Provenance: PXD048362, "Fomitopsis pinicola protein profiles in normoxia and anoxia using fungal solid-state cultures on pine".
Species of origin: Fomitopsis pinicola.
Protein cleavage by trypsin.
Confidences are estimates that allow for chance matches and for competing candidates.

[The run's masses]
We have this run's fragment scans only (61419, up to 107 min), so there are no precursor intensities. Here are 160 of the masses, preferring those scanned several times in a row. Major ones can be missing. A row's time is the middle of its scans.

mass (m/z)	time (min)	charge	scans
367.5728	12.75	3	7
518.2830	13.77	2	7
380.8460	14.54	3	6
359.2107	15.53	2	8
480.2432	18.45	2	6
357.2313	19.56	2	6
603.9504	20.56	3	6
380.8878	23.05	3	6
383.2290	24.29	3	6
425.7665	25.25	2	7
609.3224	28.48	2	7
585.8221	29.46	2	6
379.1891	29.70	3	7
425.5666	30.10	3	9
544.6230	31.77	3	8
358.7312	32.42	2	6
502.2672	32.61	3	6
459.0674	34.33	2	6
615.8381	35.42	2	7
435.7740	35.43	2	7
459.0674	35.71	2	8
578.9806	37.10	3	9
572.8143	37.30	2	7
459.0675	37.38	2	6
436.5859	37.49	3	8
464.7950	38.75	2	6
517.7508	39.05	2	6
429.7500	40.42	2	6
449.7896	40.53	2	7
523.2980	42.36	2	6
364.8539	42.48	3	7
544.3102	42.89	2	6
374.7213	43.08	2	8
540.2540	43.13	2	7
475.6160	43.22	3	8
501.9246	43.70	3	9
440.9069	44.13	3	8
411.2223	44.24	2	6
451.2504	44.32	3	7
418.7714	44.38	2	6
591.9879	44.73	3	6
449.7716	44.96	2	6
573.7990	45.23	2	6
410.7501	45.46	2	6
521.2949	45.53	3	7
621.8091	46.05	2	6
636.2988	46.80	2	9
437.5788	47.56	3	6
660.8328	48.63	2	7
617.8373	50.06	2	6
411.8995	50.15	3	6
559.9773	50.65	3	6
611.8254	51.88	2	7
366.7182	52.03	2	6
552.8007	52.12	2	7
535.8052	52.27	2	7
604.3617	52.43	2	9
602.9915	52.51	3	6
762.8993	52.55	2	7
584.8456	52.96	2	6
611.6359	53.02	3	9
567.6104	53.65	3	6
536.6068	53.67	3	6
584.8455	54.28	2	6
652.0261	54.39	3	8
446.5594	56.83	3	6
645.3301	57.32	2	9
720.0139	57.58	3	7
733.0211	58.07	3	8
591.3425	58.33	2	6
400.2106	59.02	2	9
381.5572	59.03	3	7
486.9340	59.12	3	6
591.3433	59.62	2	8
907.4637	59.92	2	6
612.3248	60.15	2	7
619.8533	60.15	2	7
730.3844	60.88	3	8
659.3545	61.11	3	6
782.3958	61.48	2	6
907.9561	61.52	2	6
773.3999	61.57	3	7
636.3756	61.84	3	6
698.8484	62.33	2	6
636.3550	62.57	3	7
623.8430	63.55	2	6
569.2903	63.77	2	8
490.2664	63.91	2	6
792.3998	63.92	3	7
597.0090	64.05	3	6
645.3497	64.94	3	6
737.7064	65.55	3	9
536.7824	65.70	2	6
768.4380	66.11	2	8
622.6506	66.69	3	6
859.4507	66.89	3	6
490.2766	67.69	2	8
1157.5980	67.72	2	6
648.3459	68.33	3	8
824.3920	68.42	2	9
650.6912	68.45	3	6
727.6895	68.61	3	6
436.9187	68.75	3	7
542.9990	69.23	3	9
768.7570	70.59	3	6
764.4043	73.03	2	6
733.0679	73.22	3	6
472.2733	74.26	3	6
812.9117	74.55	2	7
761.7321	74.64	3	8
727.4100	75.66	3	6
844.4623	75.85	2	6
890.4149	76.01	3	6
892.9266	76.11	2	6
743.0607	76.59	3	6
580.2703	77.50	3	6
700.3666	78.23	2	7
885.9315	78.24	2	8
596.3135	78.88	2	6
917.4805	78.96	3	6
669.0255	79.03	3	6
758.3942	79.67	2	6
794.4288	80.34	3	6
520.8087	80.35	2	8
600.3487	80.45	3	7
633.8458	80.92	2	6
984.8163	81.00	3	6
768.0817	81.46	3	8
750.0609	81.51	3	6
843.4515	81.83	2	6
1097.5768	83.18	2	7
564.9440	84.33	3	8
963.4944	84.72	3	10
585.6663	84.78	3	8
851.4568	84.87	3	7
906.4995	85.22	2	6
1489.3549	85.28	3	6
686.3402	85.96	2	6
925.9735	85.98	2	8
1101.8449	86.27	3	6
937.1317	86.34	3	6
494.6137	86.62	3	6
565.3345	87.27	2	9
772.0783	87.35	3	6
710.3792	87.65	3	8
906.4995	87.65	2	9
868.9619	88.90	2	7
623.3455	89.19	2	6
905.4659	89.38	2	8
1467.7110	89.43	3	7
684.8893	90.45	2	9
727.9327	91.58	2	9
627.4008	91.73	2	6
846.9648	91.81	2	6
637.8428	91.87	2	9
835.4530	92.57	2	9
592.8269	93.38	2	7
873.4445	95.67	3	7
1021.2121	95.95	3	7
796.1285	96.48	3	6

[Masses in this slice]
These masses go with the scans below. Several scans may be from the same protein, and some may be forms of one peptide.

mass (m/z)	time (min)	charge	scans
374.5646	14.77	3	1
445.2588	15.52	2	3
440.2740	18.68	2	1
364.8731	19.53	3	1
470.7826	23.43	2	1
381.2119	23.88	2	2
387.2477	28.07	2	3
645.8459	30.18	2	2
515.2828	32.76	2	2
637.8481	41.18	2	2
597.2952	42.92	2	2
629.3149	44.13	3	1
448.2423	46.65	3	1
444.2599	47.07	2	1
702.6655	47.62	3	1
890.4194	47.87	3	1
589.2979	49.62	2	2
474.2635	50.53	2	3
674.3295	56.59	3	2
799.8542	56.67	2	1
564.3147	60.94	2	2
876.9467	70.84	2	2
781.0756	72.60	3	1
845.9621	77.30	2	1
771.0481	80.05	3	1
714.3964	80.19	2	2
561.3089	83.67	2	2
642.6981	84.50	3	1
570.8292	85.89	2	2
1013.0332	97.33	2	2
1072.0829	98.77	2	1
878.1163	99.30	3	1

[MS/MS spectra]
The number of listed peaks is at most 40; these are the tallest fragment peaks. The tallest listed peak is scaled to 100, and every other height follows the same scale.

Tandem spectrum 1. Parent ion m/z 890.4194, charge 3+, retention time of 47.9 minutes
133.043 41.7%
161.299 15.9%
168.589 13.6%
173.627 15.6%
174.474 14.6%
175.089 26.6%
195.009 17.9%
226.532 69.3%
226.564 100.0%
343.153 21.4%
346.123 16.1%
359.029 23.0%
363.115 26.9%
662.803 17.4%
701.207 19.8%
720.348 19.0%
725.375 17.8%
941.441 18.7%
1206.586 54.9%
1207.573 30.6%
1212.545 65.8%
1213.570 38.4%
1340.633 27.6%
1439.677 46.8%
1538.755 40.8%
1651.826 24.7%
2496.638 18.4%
Candidate: AMC[Carbamidomethyl]ANQDQVIVVQGDVTDEHGVQR 90%
From: NAD-binding protein (FOMPIDRAFT_1023878, S8FFT7, Fomitopsis schrenkii)
Annotated peaks:
| m/z | ion |
|---|---|
| 725.375 | y6 |
| 941.441 | y8 |
| 1212.545 | y11 |
| 1340.633 | y12 |
| 1439.677 | y13 |
| 720.348 | y13²⁺ |
| 1538.755 | y14 |
| 1651.826 | y15 |
| 363.115 | b3 |
| 175.089 | a2 |
| 346.123 | int(TDE) |
| 133.043 | imm(C(cam)) |

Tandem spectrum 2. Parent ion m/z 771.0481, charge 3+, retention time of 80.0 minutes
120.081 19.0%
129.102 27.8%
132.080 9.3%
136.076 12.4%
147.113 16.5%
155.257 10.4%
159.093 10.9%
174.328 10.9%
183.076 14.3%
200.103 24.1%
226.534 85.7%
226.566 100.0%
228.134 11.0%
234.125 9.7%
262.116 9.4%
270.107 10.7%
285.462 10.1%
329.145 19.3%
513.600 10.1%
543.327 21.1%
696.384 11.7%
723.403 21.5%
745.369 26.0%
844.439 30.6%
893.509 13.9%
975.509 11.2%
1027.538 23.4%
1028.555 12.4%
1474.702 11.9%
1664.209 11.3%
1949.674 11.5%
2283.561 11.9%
Candidate: no confident match

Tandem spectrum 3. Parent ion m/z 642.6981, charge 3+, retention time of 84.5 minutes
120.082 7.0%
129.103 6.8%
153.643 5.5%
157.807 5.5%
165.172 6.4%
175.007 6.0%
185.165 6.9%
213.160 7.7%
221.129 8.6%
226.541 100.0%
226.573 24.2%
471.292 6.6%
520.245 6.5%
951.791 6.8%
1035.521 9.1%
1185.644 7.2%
Candidate: VIIAGSTVGELALHYLNR 55%
From: CCT-theta (FOMPIDRAFT_1143744, S8FW55, Fomitopsis schrenkii), if the peptide is right
Annotated peaks:
| m/z | ion |
|---|---|
| 1185.644 | y10 |
| 213.160 | b2 |
| 185.165 | a2 |

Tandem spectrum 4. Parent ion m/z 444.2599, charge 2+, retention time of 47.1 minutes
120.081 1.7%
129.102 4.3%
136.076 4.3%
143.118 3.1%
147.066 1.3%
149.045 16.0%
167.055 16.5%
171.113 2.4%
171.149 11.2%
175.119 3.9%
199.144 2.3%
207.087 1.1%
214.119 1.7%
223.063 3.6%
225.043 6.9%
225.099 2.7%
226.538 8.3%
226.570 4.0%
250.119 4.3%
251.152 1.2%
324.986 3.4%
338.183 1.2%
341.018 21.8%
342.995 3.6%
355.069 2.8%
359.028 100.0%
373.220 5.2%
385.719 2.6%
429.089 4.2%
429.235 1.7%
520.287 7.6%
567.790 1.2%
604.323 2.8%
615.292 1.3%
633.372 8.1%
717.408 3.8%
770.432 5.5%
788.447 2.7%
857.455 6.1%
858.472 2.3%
Candidate: VALNMLAR 90%
From: Nicotinate-nucleotide pyrophosphorylase [carboxylating] (FOMPIDRAFT_1040358, S8FQQ5, Fomitopsis schrenkii)
Annotated peaks:
| m/z | ion |
|---|---|
| 175.119 | y1 |
| 604.323 | y5 |
| 717.408 | y6 |
| 788.447 | y7 |
| 171.113 | b2 |
| 143.118 | a2 |
Probable co-eluting peptide: VVNYSHLFPTR/3 at m/z 444.91, with b2 199.144, y3 373.220, y4 520.287, y5 633.372, y6 770.432

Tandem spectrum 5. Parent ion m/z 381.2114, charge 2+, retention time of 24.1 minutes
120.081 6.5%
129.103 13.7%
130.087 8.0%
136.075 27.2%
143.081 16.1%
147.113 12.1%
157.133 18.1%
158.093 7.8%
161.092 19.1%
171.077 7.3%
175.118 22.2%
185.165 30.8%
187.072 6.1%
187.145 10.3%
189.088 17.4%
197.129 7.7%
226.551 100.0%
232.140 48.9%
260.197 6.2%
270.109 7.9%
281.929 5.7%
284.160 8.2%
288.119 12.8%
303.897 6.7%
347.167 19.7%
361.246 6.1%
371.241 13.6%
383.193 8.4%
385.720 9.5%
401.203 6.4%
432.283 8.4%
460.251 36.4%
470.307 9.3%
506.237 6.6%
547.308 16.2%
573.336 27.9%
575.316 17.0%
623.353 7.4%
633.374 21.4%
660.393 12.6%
Candidate: STLLDGR 99%
From: NAD-binding protein (FOMPIDRAFT_1023878, S8FFT7, Fomitopsis schrenkii)
Annotated peaks:
| m/z | ion |
|---|---|
| 175.118 | y1 |
| 232.140 | y2 |
| 347.167 | y3 |
| 460.251 | y4 |
| 573.336 | y5 |
| 189.088 | b2 |
| 158.093 | y1-NH3 |
| 171.077 | b2-H2O |
| 284.160 | b3-H2O |
| 161.092 | a2 |

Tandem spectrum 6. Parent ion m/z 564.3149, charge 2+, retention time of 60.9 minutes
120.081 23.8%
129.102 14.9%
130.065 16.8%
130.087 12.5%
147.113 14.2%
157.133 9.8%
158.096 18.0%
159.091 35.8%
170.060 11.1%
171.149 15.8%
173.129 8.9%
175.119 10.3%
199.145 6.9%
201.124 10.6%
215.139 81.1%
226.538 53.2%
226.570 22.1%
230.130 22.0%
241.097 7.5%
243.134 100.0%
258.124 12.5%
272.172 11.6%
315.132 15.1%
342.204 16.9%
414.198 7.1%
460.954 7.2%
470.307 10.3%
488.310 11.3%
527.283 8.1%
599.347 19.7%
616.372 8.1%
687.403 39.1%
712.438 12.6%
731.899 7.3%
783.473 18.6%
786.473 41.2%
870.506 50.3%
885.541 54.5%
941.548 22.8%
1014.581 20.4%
Candidate: WASALEVVPR 99%
From: CCT-theta (FOMPIDRAFT_1143744, S8FW55, Fomitopsis schrenkii)
Annotated peaks:
| m/z | ion |
|---|---|
| 175.119 | y1 |
| 272.172 | y2 |
| 470.307 | y4 |
| 599.347 | y5 |
| 712.438 | y6 |
| 783.473 | y7 |
| 870.506 | y8 |
| 941.548 | y9 |
| 258.124 | b2 |
| 230.130 | a2 |
| 342.204 | int(LEV) |
| 159.091 | imm(W) |

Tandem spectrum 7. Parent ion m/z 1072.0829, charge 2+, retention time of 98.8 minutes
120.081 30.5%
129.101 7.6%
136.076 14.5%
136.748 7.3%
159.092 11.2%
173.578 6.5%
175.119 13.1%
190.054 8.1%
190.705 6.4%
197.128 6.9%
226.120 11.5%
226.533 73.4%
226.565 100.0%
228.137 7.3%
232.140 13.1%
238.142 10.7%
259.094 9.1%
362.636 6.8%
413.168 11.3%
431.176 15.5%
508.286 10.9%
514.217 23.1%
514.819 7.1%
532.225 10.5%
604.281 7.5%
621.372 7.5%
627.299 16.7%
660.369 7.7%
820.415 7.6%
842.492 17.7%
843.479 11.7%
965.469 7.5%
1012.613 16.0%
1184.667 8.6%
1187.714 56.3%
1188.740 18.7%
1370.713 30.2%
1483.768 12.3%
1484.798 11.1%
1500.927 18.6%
Candidate: SALAFGLLGEGN[Deamidated]GIPVVAMLGR 75%
From: Purine nucleoside phosphorylase (FOMPIDRAFT_1022542, S8EE29, Fomitopsis schrenkii), if the peptide is right
Annotated peaks:
| m/z | ion |
|---|---|
| 175.119 | y1 |
| 232.140 | y2 |
| 842.492 | y8 |
| 1012.613 | y10 |
| 1184.667 | y12 |
| 1370.713 | y14 |
| 1483.768 | y15 |
| 660.369 | b7 |
| 120.081 | imm(F) |

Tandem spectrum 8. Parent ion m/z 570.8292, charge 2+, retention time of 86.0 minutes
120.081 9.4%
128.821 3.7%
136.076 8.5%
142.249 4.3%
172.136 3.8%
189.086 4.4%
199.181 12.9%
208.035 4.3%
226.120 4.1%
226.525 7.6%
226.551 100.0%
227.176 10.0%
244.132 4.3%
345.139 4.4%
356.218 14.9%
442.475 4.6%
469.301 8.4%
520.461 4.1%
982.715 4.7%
Candidate: LIELIVSEQP 90%
From: Purine nucleoside phosphorylase (FOMPIDRAFT_1022542, S8EE29, Fomitopsis schrenkii)
Annotated peaks:
| m/z | ion |
|---|---|
| 244.132 | y2 |
| 227.176 | b2 |
| 356.218 | b3 |
| 469.301 | b4 |
| 226.120 | y2-H2O |
| 199.181 | a2 |
| 345.139 | int(SEQ) |

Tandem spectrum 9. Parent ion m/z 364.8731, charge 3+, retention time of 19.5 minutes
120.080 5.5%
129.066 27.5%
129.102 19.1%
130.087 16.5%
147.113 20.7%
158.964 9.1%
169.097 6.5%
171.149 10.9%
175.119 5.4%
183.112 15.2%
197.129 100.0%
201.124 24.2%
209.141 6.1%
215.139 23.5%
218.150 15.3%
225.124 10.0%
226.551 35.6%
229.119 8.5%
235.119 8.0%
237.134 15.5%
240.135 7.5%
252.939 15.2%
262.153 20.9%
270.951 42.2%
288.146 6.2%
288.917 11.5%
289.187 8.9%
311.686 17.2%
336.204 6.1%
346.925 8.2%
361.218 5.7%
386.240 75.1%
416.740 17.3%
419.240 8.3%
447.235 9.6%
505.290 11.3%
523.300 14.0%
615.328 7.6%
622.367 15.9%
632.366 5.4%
Candidate: EIEVVHPAAK 99%
From: CCT-theta (FOMPIDRAFT_1143744, S8FW55, Fomitopsis schrenkii)
Annotated peaks:
| m/z | ion |
|---|---|
| 147.113 | y1 |
| 218.150 | y2 |
| 289.187 | y3 |
| 386.240 | y4 |
| 523.300 | y5 |
| 262.153 | y5²⁺ |
| 622.367 | y6 |
| 311.686 | y6²⁺ |
| 361.218 | y7²⁺ |
| 129.102 | y1-H2O |
| 130.087 | y1-NH3 |
| 201.124 | y2-NH3 |
| 416.740 | y8-H2O²⁺ |
| 225.124 | b2-H2O |
| 215.139 | a2 |
| 169.097 | int(PA) |
| 209.141 | int(VH-CO) |
| 229.119 | int(EV) |
| 235.119 | int(HP) |
| 237.134 | int(VH) |
| 240.135 | int(PAA) |
| 336.204 | int(VVH) |

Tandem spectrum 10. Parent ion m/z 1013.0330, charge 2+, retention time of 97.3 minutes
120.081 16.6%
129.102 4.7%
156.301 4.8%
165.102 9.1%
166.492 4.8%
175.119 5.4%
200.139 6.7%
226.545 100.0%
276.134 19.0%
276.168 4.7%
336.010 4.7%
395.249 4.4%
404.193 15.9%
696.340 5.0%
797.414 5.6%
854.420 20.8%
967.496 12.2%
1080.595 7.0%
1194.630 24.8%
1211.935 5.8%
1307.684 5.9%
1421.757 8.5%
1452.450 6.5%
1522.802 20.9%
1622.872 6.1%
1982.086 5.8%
Candidate: FQQVTNINLIGTFLC[Carbamidomethyl]TR 99%
From: NAD-binding protein (FOMPIDRAFT_1023878, S8FFT7, Fomitopsis schrenkii)
Annotated peaks:
| m/z | ion |
|---|---|
| 175.119 | y1 |
| 276.168 | y2 |
| 854.420 | y7 |
| 967.496 | y8 |
| 1080.595 | y9 |
| 1194.630 | y10 |
| 1421.757 | y12 |
| 1522.802 | y13 |
| 276.134 | b2 |
| 404.193 | b3 |
| 120.081 | imm(F) |

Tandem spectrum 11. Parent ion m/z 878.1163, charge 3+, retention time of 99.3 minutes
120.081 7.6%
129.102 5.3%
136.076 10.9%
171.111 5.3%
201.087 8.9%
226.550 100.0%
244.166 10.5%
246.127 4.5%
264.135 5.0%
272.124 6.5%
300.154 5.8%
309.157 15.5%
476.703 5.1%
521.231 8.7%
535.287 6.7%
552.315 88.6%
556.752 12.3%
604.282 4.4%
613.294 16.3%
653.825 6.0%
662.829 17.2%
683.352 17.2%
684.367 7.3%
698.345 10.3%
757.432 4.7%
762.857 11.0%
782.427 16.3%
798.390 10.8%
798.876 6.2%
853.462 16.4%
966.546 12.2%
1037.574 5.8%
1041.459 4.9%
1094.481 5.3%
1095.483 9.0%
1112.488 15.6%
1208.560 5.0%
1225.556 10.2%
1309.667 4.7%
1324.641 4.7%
Candidate: QYGYEDTLAALVAEAALAVMPPNPK 90%
From: CCT-theta (FOMPIDRAFT_1143744, S8FW55, Fomitopsis schrenkii)
Annotated peaks:
| m/z | ion |
|---|---|
| 244.166 | y2 |
| 552.315 | y5 |
| 683.352 | y6 |
| 782.427 | y7 |
| 853.462 | y8 |
| 966.546 | y9 |
| 1037.574 | y10 |
| 1041.459 | b9 |
| 1112.488 | b10 |
| 1324.641 | b12 |
| 129.102 | y1-H2O |
| 535.287 | y5-NH3 |
| 1094.481 | b10-H2O |
| 1208.560 | b11-NH3 |
| 264.135 | a2 |
| 171.111 | int(VA) |
| 201.087 | int(AE) |
| 272.124 | int(AEA) |
| 300.154 | int(VAE) |
| 309.157 | int(PPN) |
| 136.076 | imm(Y) |

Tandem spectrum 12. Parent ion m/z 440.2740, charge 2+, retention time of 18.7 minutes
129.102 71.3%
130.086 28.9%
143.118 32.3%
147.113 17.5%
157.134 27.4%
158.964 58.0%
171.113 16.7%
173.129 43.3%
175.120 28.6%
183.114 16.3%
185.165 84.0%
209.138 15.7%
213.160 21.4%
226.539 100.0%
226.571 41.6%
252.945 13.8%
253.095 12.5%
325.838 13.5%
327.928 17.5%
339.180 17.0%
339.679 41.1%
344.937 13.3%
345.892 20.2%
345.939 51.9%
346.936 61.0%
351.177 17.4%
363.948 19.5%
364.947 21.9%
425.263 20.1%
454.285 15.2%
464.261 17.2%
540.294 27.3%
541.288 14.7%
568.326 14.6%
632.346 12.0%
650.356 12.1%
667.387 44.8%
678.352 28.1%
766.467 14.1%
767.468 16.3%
Candidate: LVVNHLGK 85%
From: CCT-theta (FOMPIDRAFT_1143744, S8FW55, Fomitopsis schrenkii)
Annotated peaks:
| m/z | ion |
|---|---|
| 147.113 | y1 |
| 454.285 | y4 |
| 568.326 | y5 |
| 667.387 | y6 |
| 766.467 | y7 |
| 213.160 | b2 |
| 129.102 | y1-H2O |
| 130.086 | y1-NH3 |
| 650.356 | y6-NH3 |
| 185.165 | a2 |
| 351.177 | int(VNH) |

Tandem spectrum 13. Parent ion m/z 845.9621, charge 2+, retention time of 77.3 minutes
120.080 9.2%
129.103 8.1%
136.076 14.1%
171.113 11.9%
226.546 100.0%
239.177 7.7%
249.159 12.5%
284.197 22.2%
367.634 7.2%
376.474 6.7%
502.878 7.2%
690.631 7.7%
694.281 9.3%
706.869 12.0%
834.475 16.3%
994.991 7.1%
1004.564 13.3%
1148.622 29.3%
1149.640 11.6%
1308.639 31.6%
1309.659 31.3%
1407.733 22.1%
Candidate: VAIVC[Carbamidomethyl]GSGLSTLASSLR 90%
From: Purine nucleoside phosphorylase (FOMPIDRAFT_1022542, S8EE29, Fomitopsis schrenkii)
Annotated peaks:
| m/z | ion |
|---|---|
| 834.475 | y8 |
| 1004.564 | y10 |
| 1148.622 | y12 |
| 1308.639 | y13 |
| 1407.733 | y14 |
| 171.113 | b2 |
| 284.197 | b3 |

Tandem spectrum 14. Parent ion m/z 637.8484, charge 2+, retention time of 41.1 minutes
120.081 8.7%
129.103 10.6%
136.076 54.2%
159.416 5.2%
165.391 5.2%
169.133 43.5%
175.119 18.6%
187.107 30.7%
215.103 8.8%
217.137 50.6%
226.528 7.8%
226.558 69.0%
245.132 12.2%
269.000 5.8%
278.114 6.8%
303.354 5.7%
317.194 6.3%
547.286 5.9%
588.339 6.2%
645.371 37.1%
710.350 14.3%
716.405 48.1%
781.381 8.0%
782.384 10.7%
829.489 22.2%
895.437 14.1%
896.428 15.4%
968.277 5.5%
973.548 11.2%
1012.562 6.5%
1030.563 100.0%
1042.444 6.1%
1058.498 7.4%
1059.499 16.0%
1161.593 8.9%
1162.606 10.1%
Candidate: IMGGSLAGSQVVR 99%
From: CCT-theta (FOMPIDRAFT_1143744, S8FW55, Fomitopsis schrenkii)
Annotated peaks:
| m/z | ion |
|---|---|
| 175.119 | y1 |
| 588.339 | y5 |
| 645.371 | y6 |
| 716.405 | y7 |
| 829.489 | y8 |
| 973.548 | y10 |
| 1030.563 | y11 |
| 1161.593 | y12 |
| 245.132 | b2 |
| 1012.562 | y11-H2O |
| 217.137 | a2 |
| 1162.606 | y12 13C |
Probable co-eluting peptide: DVYNAYETAAR/2 at m/z 636.80, with b2 215.103, y3 317.194, y5 547.286, y6 710.350, y7 781.381, y9 1058.498

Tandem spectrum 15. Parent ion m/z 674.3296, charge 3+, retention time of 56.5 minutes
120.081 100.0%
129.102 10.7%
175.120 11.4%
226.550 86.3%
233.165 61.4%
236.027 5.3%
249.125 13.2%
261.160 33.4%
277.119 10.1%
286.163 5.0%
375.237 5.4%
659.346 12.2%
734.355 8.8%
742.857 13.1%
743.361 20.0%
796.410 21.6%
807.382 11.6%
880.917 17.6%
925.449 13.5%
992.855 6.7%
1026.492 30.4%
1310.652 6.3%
Candidate: FLFESSGNITEHNLQER 99%
From: Nicotinate-nucleotide pyrophosphorylase [carboxylating] (FOMPIDRAFT_1040358, S8FQQ5, Fomitopsis schrenkii)
Annotated peaks:
| m/z | ion |
|---|---|
| 175.120 | y1 |
| 659.346 | y5 |
| 796.410 | y6 |
| 925.449 | y7 |
| 1026.492 | y8 |
| 1310.652 | y11 |
| 742.857 | y13²⁺ |
| 807.382 | y14²⁺ |
| 880.917 | y15²⁺ |
| 261.160 | b2 |
| 734.355 | y13-NH3²⁺ |
| 233.165 | a2 |
| 249.125 | int(FE-CO) |
| 277.119 | int(FE) |
| 120.081 | imm(F) |
| 743.361 | y13²⁺ 13C |

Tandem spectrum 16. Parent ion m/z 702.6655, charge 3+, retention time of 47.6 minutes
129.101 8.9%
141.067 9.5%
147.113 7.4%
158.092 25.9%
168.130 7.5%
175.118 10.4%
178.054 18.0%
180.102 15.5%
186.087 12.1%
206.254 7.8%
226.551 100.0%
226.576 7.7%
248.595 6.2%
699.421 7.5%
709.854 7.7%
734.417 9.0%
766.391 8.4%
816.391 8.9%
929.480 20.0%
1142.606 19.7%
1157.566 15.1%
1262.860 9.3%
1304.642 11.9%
Candidate: NAEEMLNFTSGEEKHLEK 90%
From: CCT-theta (FOMPIDRAFT_1143744, S8FW55, Fomitopsis schrenkii)
Annotated peaks:
| m/z | ion |
|---|---|
| 147.113 | y1 |
| 1157.566 | y10 |
| 1304.642 | y11 |
| 709.854 | y12²⁺ |
| 766.391 | y13²⁺ |
| 186.087 | b2 |
| 129.101 | y1-H2O |
| 158.092 | a2 |

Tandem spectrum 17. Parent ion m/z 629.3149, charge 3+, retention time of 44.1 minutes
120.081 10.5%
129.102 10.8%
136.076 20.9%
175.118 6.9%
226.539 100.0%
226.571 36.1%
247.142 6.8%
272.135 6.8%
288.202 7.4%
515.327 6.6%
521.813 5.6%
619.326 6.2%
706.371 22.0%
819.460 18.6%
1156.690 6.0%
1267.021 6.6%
Candidate: unknown

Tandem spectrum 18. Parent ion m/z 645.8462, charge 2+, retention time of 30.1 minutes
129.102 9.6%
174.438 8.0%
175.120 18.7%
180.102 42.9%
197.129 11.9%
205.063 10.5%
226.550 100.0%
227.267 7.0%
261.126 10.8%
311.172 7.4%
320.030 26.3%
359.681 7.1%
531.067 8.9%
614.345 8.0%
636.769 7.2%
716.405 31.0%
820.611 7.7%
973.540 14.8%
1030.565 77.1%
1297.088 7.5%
Against scan 14, this peptide measures about 16.00 Da heavier. Recurring here: that scan's y1, y7, y10 and y11. Moved by the same mass: that scan's b2 to 261.126.
Candidate: IM[Oxidation]GGSLAGSQVVR 90%
From: CCT-theta (FOMPIDRAFT_1143744, S8FW55, Fomitopsis schrenkii)
Annotated peaks:
| m/z | ion |
|---|---|
| 175.120 | y1 |
| 716.405 | y7 |
| 973.540 | y10 |
| 1030.565 | y11 |
| 261.126 | b2 |
| 197.129 | b2-CH4SO |
| 311.172 | b4-CH4SO |

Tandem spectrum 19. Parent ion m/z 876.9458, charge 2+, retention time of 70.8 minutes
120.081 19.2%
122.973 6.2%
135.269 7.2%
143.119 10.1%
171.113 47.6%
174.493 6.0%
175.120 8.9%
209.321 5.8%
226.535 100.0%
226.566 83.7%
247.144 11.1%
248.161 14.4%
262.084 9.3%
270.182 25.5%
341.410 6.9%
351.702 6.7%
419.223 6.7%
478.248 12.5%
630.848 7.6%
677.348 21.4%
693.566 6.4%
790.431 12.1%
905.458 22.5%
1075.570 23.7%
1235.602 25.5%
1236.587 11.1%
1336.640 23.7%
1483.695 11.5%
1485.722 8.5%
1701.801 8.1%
Candidate: VAVFTC[Carbamidomethyl]GLDIAQTETK 99%
From: CCT-theta (FOMPIDRAFT_1143744, S8FW55, Fomitopsis schrenkii)
Annotated peaks:
| m/z | ion |
|---|---|
| 248.161 | y2 |
| 478.248 | y4 |
| 677.348 | y6 |
| 790.431 | y7 |
| 905.458 | y8 |
| 1075.570 | y10 |
| 1235.602 | y11 |
| 1336.640 | y12 |
| 171.113 | b2 |
| 270.182 | b3 |
| 143.119 | a2 |
| 247.144 | int(VF) |
| 262.084 | int(TC[Carbamidomethyl]) |
| 120.081 | imm(F) |

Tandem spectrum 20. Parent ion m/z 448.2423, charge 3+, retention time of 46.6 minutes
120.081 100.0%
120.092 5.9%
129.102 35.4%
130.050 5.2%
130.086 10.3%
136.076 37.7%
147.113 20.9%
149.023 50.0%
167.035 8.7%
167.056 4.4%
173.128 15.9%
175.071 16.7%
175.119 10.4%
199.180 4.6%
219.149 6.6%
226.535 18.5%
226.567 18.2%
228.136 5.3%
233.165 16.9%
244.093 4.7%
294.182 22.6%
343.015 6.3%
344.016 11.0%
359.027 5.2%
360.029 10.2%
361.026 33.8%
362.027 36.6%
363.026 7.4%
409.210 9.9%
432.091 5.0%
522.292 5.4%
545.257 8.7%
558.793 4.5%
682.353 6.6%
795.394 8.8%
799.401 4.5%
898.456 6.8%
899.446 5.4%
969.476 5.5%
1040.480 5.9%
Candidate: FILADTEQLHR 30%
From: Zn(2)-C6 fungal-type domain-containing protein (FOMPIDRAFT_148963, S8FSJ4, Fomitopsis schrenkii), if the peptide is right
Annotated peaks:
| m/z | ion |
|---|---|
| 175.119 | y1 |
| 682.353 | y5 |
| 969.476 | y8 |
| 233.165 | a2 |
| 120.081 | imm(F) |
Probable co-eluting peptide: DSDKVYNLDFK/3 at m/z 448.55, with y1 147.113, y2 294.182, y3 409.210, y4 522.292, b5 545.257, y6 799.401

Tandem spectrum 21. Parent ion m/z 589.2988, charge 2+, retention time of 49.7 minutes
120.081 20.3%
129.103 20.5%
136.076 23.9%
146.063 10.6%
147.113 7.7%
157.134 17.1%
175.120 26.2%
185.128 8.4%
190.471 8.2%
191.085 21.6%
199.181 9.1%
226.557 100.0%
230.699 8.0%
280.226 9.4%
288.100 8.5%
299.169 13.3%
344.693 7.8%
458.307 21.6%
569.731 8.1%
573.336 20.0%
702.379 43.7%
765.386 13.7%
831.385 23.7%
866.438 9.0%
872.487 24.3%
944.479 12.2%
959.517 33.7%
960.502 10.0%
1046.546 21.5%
Candidate: MSSGIEDAVLR 99%
From: CCT-theta (FOMPIDRAFT_1143744, S8FW55, Fomitopsis schrenkii)
Annotated peaks:
| m/z | ion |
|---|---|
| 175.120 | y1 |
| 458.307 | y4 |
| 573.336 | y5 |
| 702.379 | y6 |
| 872.487 | y8 |
| 959.517 | y9 |
| 1046.546 | y10 |
| 288.100 | b3-H2O |
| 191.085 | a2 |

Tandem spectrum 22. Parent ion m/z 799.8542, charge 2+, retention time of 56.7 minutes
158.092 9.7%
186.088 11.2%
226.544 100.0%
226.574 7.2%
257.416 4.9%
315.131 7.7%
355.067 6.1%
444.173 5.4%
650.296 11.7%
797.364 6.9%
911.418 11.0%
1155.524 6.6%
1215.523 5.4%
Against scan 16, this peptide measures about 507.28 Da lighter. Recurring here: that scan's b2. Moved by the same mass: scan 16's y10 to 650.296 (y6 here), y11 to 797.364 (y7 here).
Candidate: NAEEMLNFTSGEEK 90%
From: CCT-theta (FOMPIDRAFT_1143744, S8FW55, Fomitopsis schrenkii)
Annotated peaks:
| m/z | ion |
|---|---|
| 650.296 | y6 |
| 797.364 | y7 |
| 911.418 | y8 |
| 1155.524 | y10 |
| 186.088 | b2 |
| 315.131 | b3 |
| 444.173 | b4 |
| 158.092 | a2 |

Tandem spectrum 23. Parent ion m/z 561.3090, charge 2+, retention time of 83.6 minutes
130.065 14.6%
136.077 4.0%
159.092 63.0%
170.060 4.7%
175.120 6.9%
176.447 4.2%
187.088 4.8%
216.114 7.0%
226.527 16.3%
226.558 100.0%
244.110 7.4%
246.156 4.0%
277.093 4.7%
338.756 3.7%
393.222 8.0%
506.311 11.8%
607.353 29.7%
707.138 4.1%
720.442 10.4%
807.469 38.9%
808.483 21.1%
Candidate: AGWSLTLFAR 99%
From: NAD-binding protein (FOMPIDRAFT_1023878, S8FFT7, Fomitopsis schrenkii)
Annotated peaks:
| m/z | ion |
|---|---|
| 175.120 | y1 |
| 246.156 | y2 |
| 393.222 | y3 |
| 506.311 | y4 |
| 607.353 | y5 |
| 720.442 | y6 |
| 807.469 | y7 |
| 216.114 | int(GW-CO) |
| 244.110 | int(GW) |
| 159.092 | imm(W) |

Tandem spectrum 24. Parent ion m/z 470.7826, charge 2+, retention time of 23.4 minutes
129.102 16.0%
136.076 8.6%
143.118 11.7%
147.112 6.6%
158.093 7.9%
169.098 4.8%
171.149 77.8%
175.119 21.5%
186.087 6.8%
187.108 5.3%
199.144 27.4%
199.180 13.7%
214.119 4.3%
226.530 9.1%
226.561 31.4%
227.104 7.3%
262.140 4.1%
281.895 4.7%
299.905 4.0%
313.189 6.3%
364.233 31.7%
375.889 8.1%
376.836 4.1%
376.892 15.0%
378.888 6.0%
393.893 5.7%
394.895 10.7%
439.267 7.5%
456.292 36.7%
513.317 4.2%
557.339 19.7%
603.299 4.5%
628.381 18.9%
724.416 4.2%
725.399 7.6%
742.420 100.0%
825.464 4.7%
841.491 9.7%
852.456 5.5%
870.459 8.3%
Candidate: VVNATPLAR 99%
From: CCT-theta (FOMPIDRAFT_1143744, S8FW55, Fomitopsis schrenkii)
Annotated peaks:
| m/z | ion |
|---|---|
| 175.119 | y1 |
| 456.292 | y4 |
| 557.339 | y5 |
| 628.381 | y6 |
| 742.420 | y7 |
| 841.491 | y8 |
| 199.144 | b2 |
| 313.189 | b3 |
| 158.093 | y1-NH3 |
| 439.267 | y4-NH3 |
| 724.416 | y7-H2O |
| 725.399 | y7-NH3 |
| 171.149 | a2 |
| 186.087 | int(NA) |
| 214.119 | int(VN) |

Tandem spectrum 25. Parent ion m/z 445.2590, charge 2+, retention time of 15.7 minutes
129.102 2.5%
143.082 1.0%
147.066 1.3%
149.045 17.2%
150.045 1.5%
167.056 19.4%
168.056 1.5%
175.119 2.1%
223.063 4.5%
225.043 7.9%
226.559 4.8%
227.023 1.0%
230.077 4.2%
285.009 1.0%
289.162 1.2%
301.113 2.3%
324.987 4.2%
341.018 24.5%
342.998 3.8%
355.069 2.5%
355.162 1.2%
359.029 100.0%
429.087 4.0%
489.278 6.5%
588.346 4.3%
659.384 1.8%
Candidate: STLLDGRK 60%
From: NAD-binding protein (FOMPIDRAFT_1023878, S8FFT7, Fomitopsis schrenkii), if the peptide is right
Annotated peaks:
| m/z | ion |
|---|---|
| 588.346 | y5 |
| 129.102 | y1-H2O |

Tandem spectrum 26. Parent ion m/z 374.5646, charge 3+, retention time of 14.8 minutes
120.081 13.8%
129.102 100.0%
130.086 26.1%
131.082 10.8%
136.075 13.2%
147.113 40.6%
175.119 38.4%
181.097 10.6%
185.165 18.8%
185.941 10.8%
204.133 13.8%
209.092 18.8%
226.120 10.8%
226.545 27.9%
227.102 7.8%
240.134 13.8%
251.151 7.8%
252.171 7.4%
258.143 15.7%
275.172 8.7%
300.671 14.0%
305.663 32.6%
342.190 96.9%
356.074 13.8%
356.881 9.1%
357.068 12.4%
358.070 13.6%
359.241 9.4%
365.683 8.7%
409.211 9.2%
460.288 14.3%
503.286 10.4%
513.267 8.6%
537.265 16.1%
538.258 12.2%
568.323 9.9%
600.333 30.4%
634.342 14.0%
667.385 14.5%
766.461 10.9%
Compared with scan 12, the neutral mass is about 242.14 Da heavier. The peaks in common include that scan's y1, y5, y6 and y7.
Candidate: NKLVVNHLGK 99%
From: CCT-theta (FOMPIDRAFT_1143744, S8FW55, Fomitopsis schrenkii)
Annotated peaks:
| m/z | ion |
|---|---|
| 147.113 | y1 |
| 204.133 | y2 |
| 568.323 | y5 |
| 667.385 | y6 |
| 766.461 | y7 |
| 129.102 | y1-H2O |
| 130.086 | y1-NH3 |
| 226.120 | b2-NH3 |

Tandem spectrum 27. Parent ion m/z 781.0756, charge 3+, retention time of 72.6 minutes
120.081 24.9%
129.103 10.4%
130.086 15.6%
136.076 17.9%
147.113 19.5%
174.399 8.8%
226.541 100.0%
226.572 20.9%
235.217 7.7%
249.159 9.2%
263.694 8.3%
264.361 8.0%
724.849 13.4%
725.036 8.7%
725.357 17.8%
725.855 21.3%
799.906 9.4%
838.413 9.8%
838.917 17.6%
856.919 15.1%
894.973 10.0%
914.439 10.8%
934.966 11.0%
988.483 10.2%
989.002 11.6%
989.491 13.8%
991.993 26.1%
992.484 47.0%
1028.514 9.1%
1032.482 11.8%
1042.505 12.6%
Candidate: GATANRLDDLERAVDDGVNVIK 60%
From: CCT-theta (FOMPIDRAFT_1143744, S8FW55, Fomitopsis schrenkii), if the peptide is right
Annotated peaks:
| m/z | ion |
|---|---|
| 147.113 | y1 |
| 914.439 | b9 |
| 856.919 | b16²⁺ |
| 934.966 | b18²⁺ |
| 991.993 | b19²⁺ |
| 129.103 | y1-H2O |
| 130.086 | y1-NH3 |

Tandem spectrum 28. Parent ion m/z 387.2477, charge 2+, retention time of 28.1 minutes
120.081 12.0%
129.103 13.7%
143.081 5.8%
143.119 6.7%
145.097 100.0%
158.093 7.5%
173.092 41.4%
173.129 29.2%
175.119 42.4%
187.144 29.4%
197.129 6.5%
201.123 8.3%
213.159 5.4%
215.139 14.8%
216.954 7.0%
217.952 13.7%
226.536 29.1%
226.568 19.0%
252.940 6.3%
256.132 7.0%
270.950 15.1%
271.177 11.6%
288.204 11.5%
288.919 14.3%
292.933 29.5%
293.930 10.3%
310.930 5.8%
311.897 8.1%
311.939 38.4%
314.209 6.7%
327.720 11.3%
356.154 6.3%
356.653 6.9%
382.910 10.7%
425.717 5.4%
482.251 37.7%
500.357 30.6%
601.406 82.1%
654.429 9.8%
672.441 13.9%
Candidate: TATIVLR 85%
From: CCT-theta (FOMPIDRAFT_1143744, S8FW55, Fomitopsis schrenkii)
Annotated peaks:
| m/z | ion |
|---|---|
| 175.119 | y1 |
| 288.204 | y2 |
| 500.357 | y4 |
| 601.406 | y5 |
| 672.441 | y6 |
| 173.092 | b2 |
| 158.093 | y1-NH3 |
| 271.177 | y2-NH3 |
| 654.429 | y6-H2O |
| 327.720 | y6-H2O²⁺ |
| 256.132 | b3-H2O |
| 145.097 | a2 |
| 187.144 | int(TI-CO) |
| 197.129 | int(TI-H2O) |
| 213.159 | int(IV) |
| 215.139 | int(TI) |
| 314.209 | int(TIV) |

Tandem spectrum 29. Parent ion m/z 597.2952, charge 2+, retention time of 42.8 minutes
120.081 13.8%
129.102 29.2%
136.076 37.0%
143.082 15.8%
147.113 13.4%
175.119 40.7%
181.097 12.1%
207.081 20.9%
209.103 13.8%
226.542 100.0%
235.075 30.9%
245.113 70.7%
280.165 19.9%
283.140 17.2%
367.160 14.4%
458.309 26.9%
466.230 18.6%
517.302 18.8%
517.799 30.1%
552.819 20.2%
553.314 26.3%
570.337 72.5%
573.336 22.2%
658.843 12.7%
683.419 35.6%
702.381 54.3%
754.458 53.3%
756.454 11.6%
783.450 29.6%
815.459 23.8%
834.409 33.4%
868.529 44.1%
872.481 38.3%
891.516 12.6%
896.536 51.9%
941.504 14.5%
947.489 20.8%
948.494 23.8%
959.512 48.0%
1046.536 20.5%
Against scan 21, the neutral mass is about 15.99 Da heavier. Recurring here: that scan's y1, y4, y5, y6, y8, y9 and y10.
Candidate: M[Oxidation]SSGIEDAVLR 99%
From: CCT-theta (FOMPIDRAFT_1143744, S8FW55, Fomitopsis schrenkii)
Annotated peaks:
| m/z | ion |
|---|---|
| 175.119 | y1 |
| 458.309 | y4 |
| 573.336 | y5 |
| 702.381 | y6 |
| 815.459 | y7 |
| 872.481 | y8 |
| 959.512 | y9 |
| 1046.536 | y10 |
| 235.075 | b2 |
| 941.504 | y9-H2O |
| 207.081 | a2 |
Probable co-eluting peptide: RTQIINGLHALPGQIR/3 at m/z 596.35, with y5 570.337, y6 683.419, y7 754.458, b7 783.450, y8 891.516, b8 896.536

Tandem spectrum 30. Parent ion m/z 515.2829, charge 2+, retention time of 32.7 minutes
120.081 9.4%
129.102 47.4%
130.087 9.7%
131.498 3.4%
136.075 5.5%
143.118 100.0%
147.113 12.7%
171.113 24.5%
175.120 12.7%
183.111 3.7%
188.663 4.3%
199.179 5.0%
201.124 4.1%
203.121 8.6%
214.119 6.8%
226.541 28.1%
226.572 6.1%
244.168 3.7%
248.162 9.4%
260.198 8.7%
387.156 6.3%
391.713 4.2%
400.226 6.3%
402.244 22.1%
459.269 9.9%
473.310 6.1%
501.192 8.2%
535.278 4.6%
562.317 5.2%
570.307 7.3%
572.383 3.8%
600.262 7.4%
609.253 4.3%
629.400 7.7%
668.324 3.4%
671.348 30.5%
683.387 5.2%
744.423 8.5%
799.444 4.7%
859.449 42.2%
Candidate: AVDDGVNVIK 99%
From: CCT-theta (FOMPIDRAFT_1143744, S8FW55, Fomitopsis schrenkii)
Annotated peaks:
| m/z | ion |
|---|---|
| 147.113 | y1 |
| 260.198 | y2 |
| 473.310 | y4 |
| 572.383 | y5 |
| 629.400 | y6 |
| 744.423 | y7 |
| 859.449 | y8 |
| 171.113 | b2 |
| 129.102 | y1-H2O |
| 130.087 | y1-NH3 |
| 143.118 | a2 |
| 214.119 | int(VN) |

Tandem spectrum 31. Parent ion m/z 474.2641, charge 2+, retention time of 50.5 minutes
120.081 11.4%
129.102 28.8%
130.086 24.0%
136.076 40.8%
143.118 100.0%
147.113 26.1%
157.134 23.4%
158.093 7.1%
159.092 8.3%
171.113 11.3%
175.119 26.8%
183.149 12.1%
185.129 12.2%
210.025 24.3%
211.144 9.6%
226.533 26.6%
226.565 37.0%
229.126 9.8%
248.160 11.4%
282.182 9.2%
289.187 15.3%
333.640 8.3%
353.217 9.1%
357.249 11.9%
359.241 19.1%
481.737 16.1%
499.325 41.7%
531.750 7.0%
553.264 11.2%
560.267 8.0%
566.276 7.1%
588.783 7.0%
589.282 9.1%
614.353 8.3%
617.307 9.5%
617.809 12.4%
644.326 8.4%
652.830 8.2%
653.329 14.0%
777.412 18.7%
Candidate: GIYDPLAAK 99%
From: CCT-theta (FOMPIDRAFT_1143744, S8FW55, Fomitopsis schrenkii)
Annotated peaks:
| m/z | ion |
|---|---|
| 147.113 | y1 |
| 289.187 | y3 |
| 499.325 | y5 |
| 614.353 | y6 |
| 777.412 | y7 |
| 171.113 | b2 |
| 129.102 | y1-H2O |
| 130.086 | y1-NH3 |
| 143.118 | a2 |
| 157.134 | int(LA-CO) |
| 183.149 | int(PL-CO) |
| 185.129 | int(LA) |
| 211.144 | int(PL) |
| 282.182 | int(PLA) |
| 353.217 | int(PLAA) |
| 136.076 | imm(Y) |

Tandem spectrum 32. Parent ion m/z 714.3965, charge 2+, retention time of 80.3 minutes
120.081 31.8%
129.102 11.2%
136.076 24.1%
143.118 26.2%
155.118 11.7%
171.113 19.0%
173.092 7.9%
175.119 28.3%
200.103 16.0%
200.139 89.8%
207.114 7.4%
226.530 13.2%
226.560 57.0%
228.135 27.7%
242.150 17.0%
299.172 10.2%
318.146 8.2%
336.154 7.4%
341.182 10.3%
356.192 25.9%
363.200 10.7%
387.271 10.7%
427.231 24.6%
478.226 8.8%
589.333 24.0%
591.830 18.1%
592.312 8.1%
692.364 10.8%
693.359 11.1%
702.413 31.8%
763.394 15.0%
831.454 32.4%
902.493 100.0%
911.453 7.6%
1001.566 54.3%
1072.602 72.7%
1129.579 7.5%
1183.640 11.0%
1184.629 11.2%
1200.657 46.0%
Candidate: NIQAVAELSDLVR 99%
From: CCT-theta (FOMPIDRAFT_1143744, S8FW55, Fomitopsis schrenkii)
Annotated peaks:
| m/z | ion |
|---|---|
| 175.119 | y1 |
| 387.271 | y3 |
| 589.333 | y5 |
| 702.413 | y6 |
| 831.454 | y7 |
| 902.493 | y8 |
| 1001.566 | y9 |
| 1072.602 | y10 |
| 1200.657 | y11 |
| 228.135 | b2 |
| 356.192 | b3 |
| 427.231 | b4 |
| 1183.640 | y11-NH3 |
| 591.830 | y11-H2O²⁺ |
| 592.312 | y11-NH3²⁺ |
| 200.139 | a2 |
| 200.103 | int(QA) |
| 299.172 | int(QAV) |
Probable co-eluting peptide: AVAYTAIYEGTSFATLDSTR/3 at m/z 713.02, with b2 171.113, b3 242.150, y3 363.200, y4 478.226, y7 763.394

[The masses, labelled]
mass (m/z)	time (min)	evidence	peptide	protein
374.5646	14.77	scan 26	NKLVVNHLGK	CCT-theta (S8FW55)
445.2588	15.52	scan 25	STLLDGRK (uncertain)	NAD-binding protein (S8FFT7), if the peptide is right
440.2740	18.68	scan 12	LVVNHLGK	CCT-theta (S8FW55)
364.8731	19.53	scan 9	EIEVVHPAAK	CCT-theta (S8FW55)
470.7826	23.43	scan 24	VVNATPLAR	CCT-theta (S8FW55)
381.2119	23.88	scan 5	STLLDGR	NAD-binding protein (S8FFT7)
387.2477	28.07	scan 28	TATIVLR	CCT-theta (S8FW55)
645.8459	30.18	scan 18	IM[Oxidation]GGSLAGSQVVR	CCT-theta (S8FW55)
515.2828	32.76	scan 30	AVDDGVNVIK	CCT-theta (S8FW55)
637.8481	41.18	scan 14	IMGGSLAGSQVVR	CCT-theta (S8FW55)
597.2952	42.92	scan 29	M[Oxidation]SSGIEDAVLR	CCT-theta (S8FW55)
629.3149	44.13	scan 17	unknown	-
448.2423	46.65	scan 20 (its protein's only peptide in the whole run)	FILADTEQLHR (only a guess)	Zn(2)-C6 fungal-type domain-containing protein (S8FSJ4), if the peptide is right (rests on one peptide)
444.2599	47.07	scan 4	VALNMLAR	Nicotinate-nucleotide pyrophosphorylase [carboxylating] (S8FQQ5)
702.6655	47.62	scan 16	NAEEMLNFTSGEEKHLEK	CCT-theta (S8FW55)
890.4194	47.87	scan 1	AMC[Carbamidomethyl]ANQDQVIVVQGDVTDEHGVQR	NAD-binding protein (S8FFT7)
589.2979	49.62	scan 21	MSSGIEDAVLR	CCT-theta (S8FW55)
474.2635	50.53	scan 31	GIYDPLAAK	CCT-theta (S8FW55)
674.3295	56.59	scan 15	FLFESSGNITEHNLQER	Nicotinate-nucleotide pyrophosphorylase [carboxylating] (S8FQQ5)
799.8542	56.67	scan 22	NAEEMLNFTSGEEK	CCT-theta (S8FW55)
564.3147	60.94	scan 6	WASALEVVPR	CCT-theta (S8FW55)
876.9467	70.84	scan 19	VAVFTC[Carbamidomethyl]GLDIAQTETK	CCT-theta (S8FW55)
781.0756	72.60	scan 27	GATANRLDDLERAVDDGVNVIK (uncertain)	CCT-theta (S8FW55), if the peptide is right
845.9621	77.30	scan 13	VAIVC[Carbamidomethyl]GSGLSTLASSLR	Purine nucleoside phosphorylase (S8EE29)
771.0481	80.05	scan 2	unknown	-
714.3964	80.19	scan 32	NIQAVAELSDLVR	CCT-theta (S8FW55)
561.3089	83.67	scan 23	AGWSLTLFAR	NAD-binding protein (S8FFT7)
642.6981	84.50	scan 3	VIIAGSTVGELALHYLNR (uncertain)	CCT-theta (S8FW55), if the peptide is right
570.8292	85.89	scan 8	LIELIVSEQP	Purine nucleoside phosphorylase (S8EE29)
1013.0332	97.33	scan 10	FQQVTNINLIGTFLC[Carbamidomethyl]TR	NAD-binding protein (S8FFT7)
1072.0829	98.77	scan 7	SALAFGLLGEGN[Deamidated]GIPVVAMLGR (uncertain)	Purine nucleoside phosphorylase (S8EE29), if the peptide is right
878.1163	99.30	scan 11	QYGYEDTLAALVAEAALAVMPPNPK	CCT-theta (S8FW55)

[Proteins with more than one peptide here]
- Scans 1, 5, 10 and 23: 4 peptides of NAD-binding protein (FOMPIDRAFT_1023878, S8FFT7, Fomitopsis schrenkii). These scans cover residues 27-36, 46-69, 105-121 and 168-174 of its 250 residues. Scan 25 may belong here too.
- Scans 4 and 15: 2 peptides of Nicotinate-nucleotide pyrophosphorylase [carboxylating] (FOMPIDRAFT_1040358, S8FQQ5, Fomitopsis schrenkii). These scans cover residues 104-111 and 247-263 of its 299 residues.
- Scans 6, 9, 11, 12, 14, 16, 18, 19, 21, 22, 24, 26, 28, 29, 30, 31 and 32: 15 peptides of CCT-theta (FOMPIDRAFT_1143744, S8FW55, Fomitopsis schrenkii). These scans cover residues 20-43, 52-61, 74-83, 171-195, 207-219, 239-254, 261-278, 327-335, 384-390, 403-412, 453-462 and 511-519 of its 561 residues. Scans 3 and 27 may belong here too.
- Scans 8 and 13: 2 peptides of Purine nucleoside phosphorylase (FOMPIDRAFT_1022542, S8EE29, Fomitopsis schrenkii). These scans cover residues 37-53 and 310-319 of its 319 residues. Scan 7 may belong here too.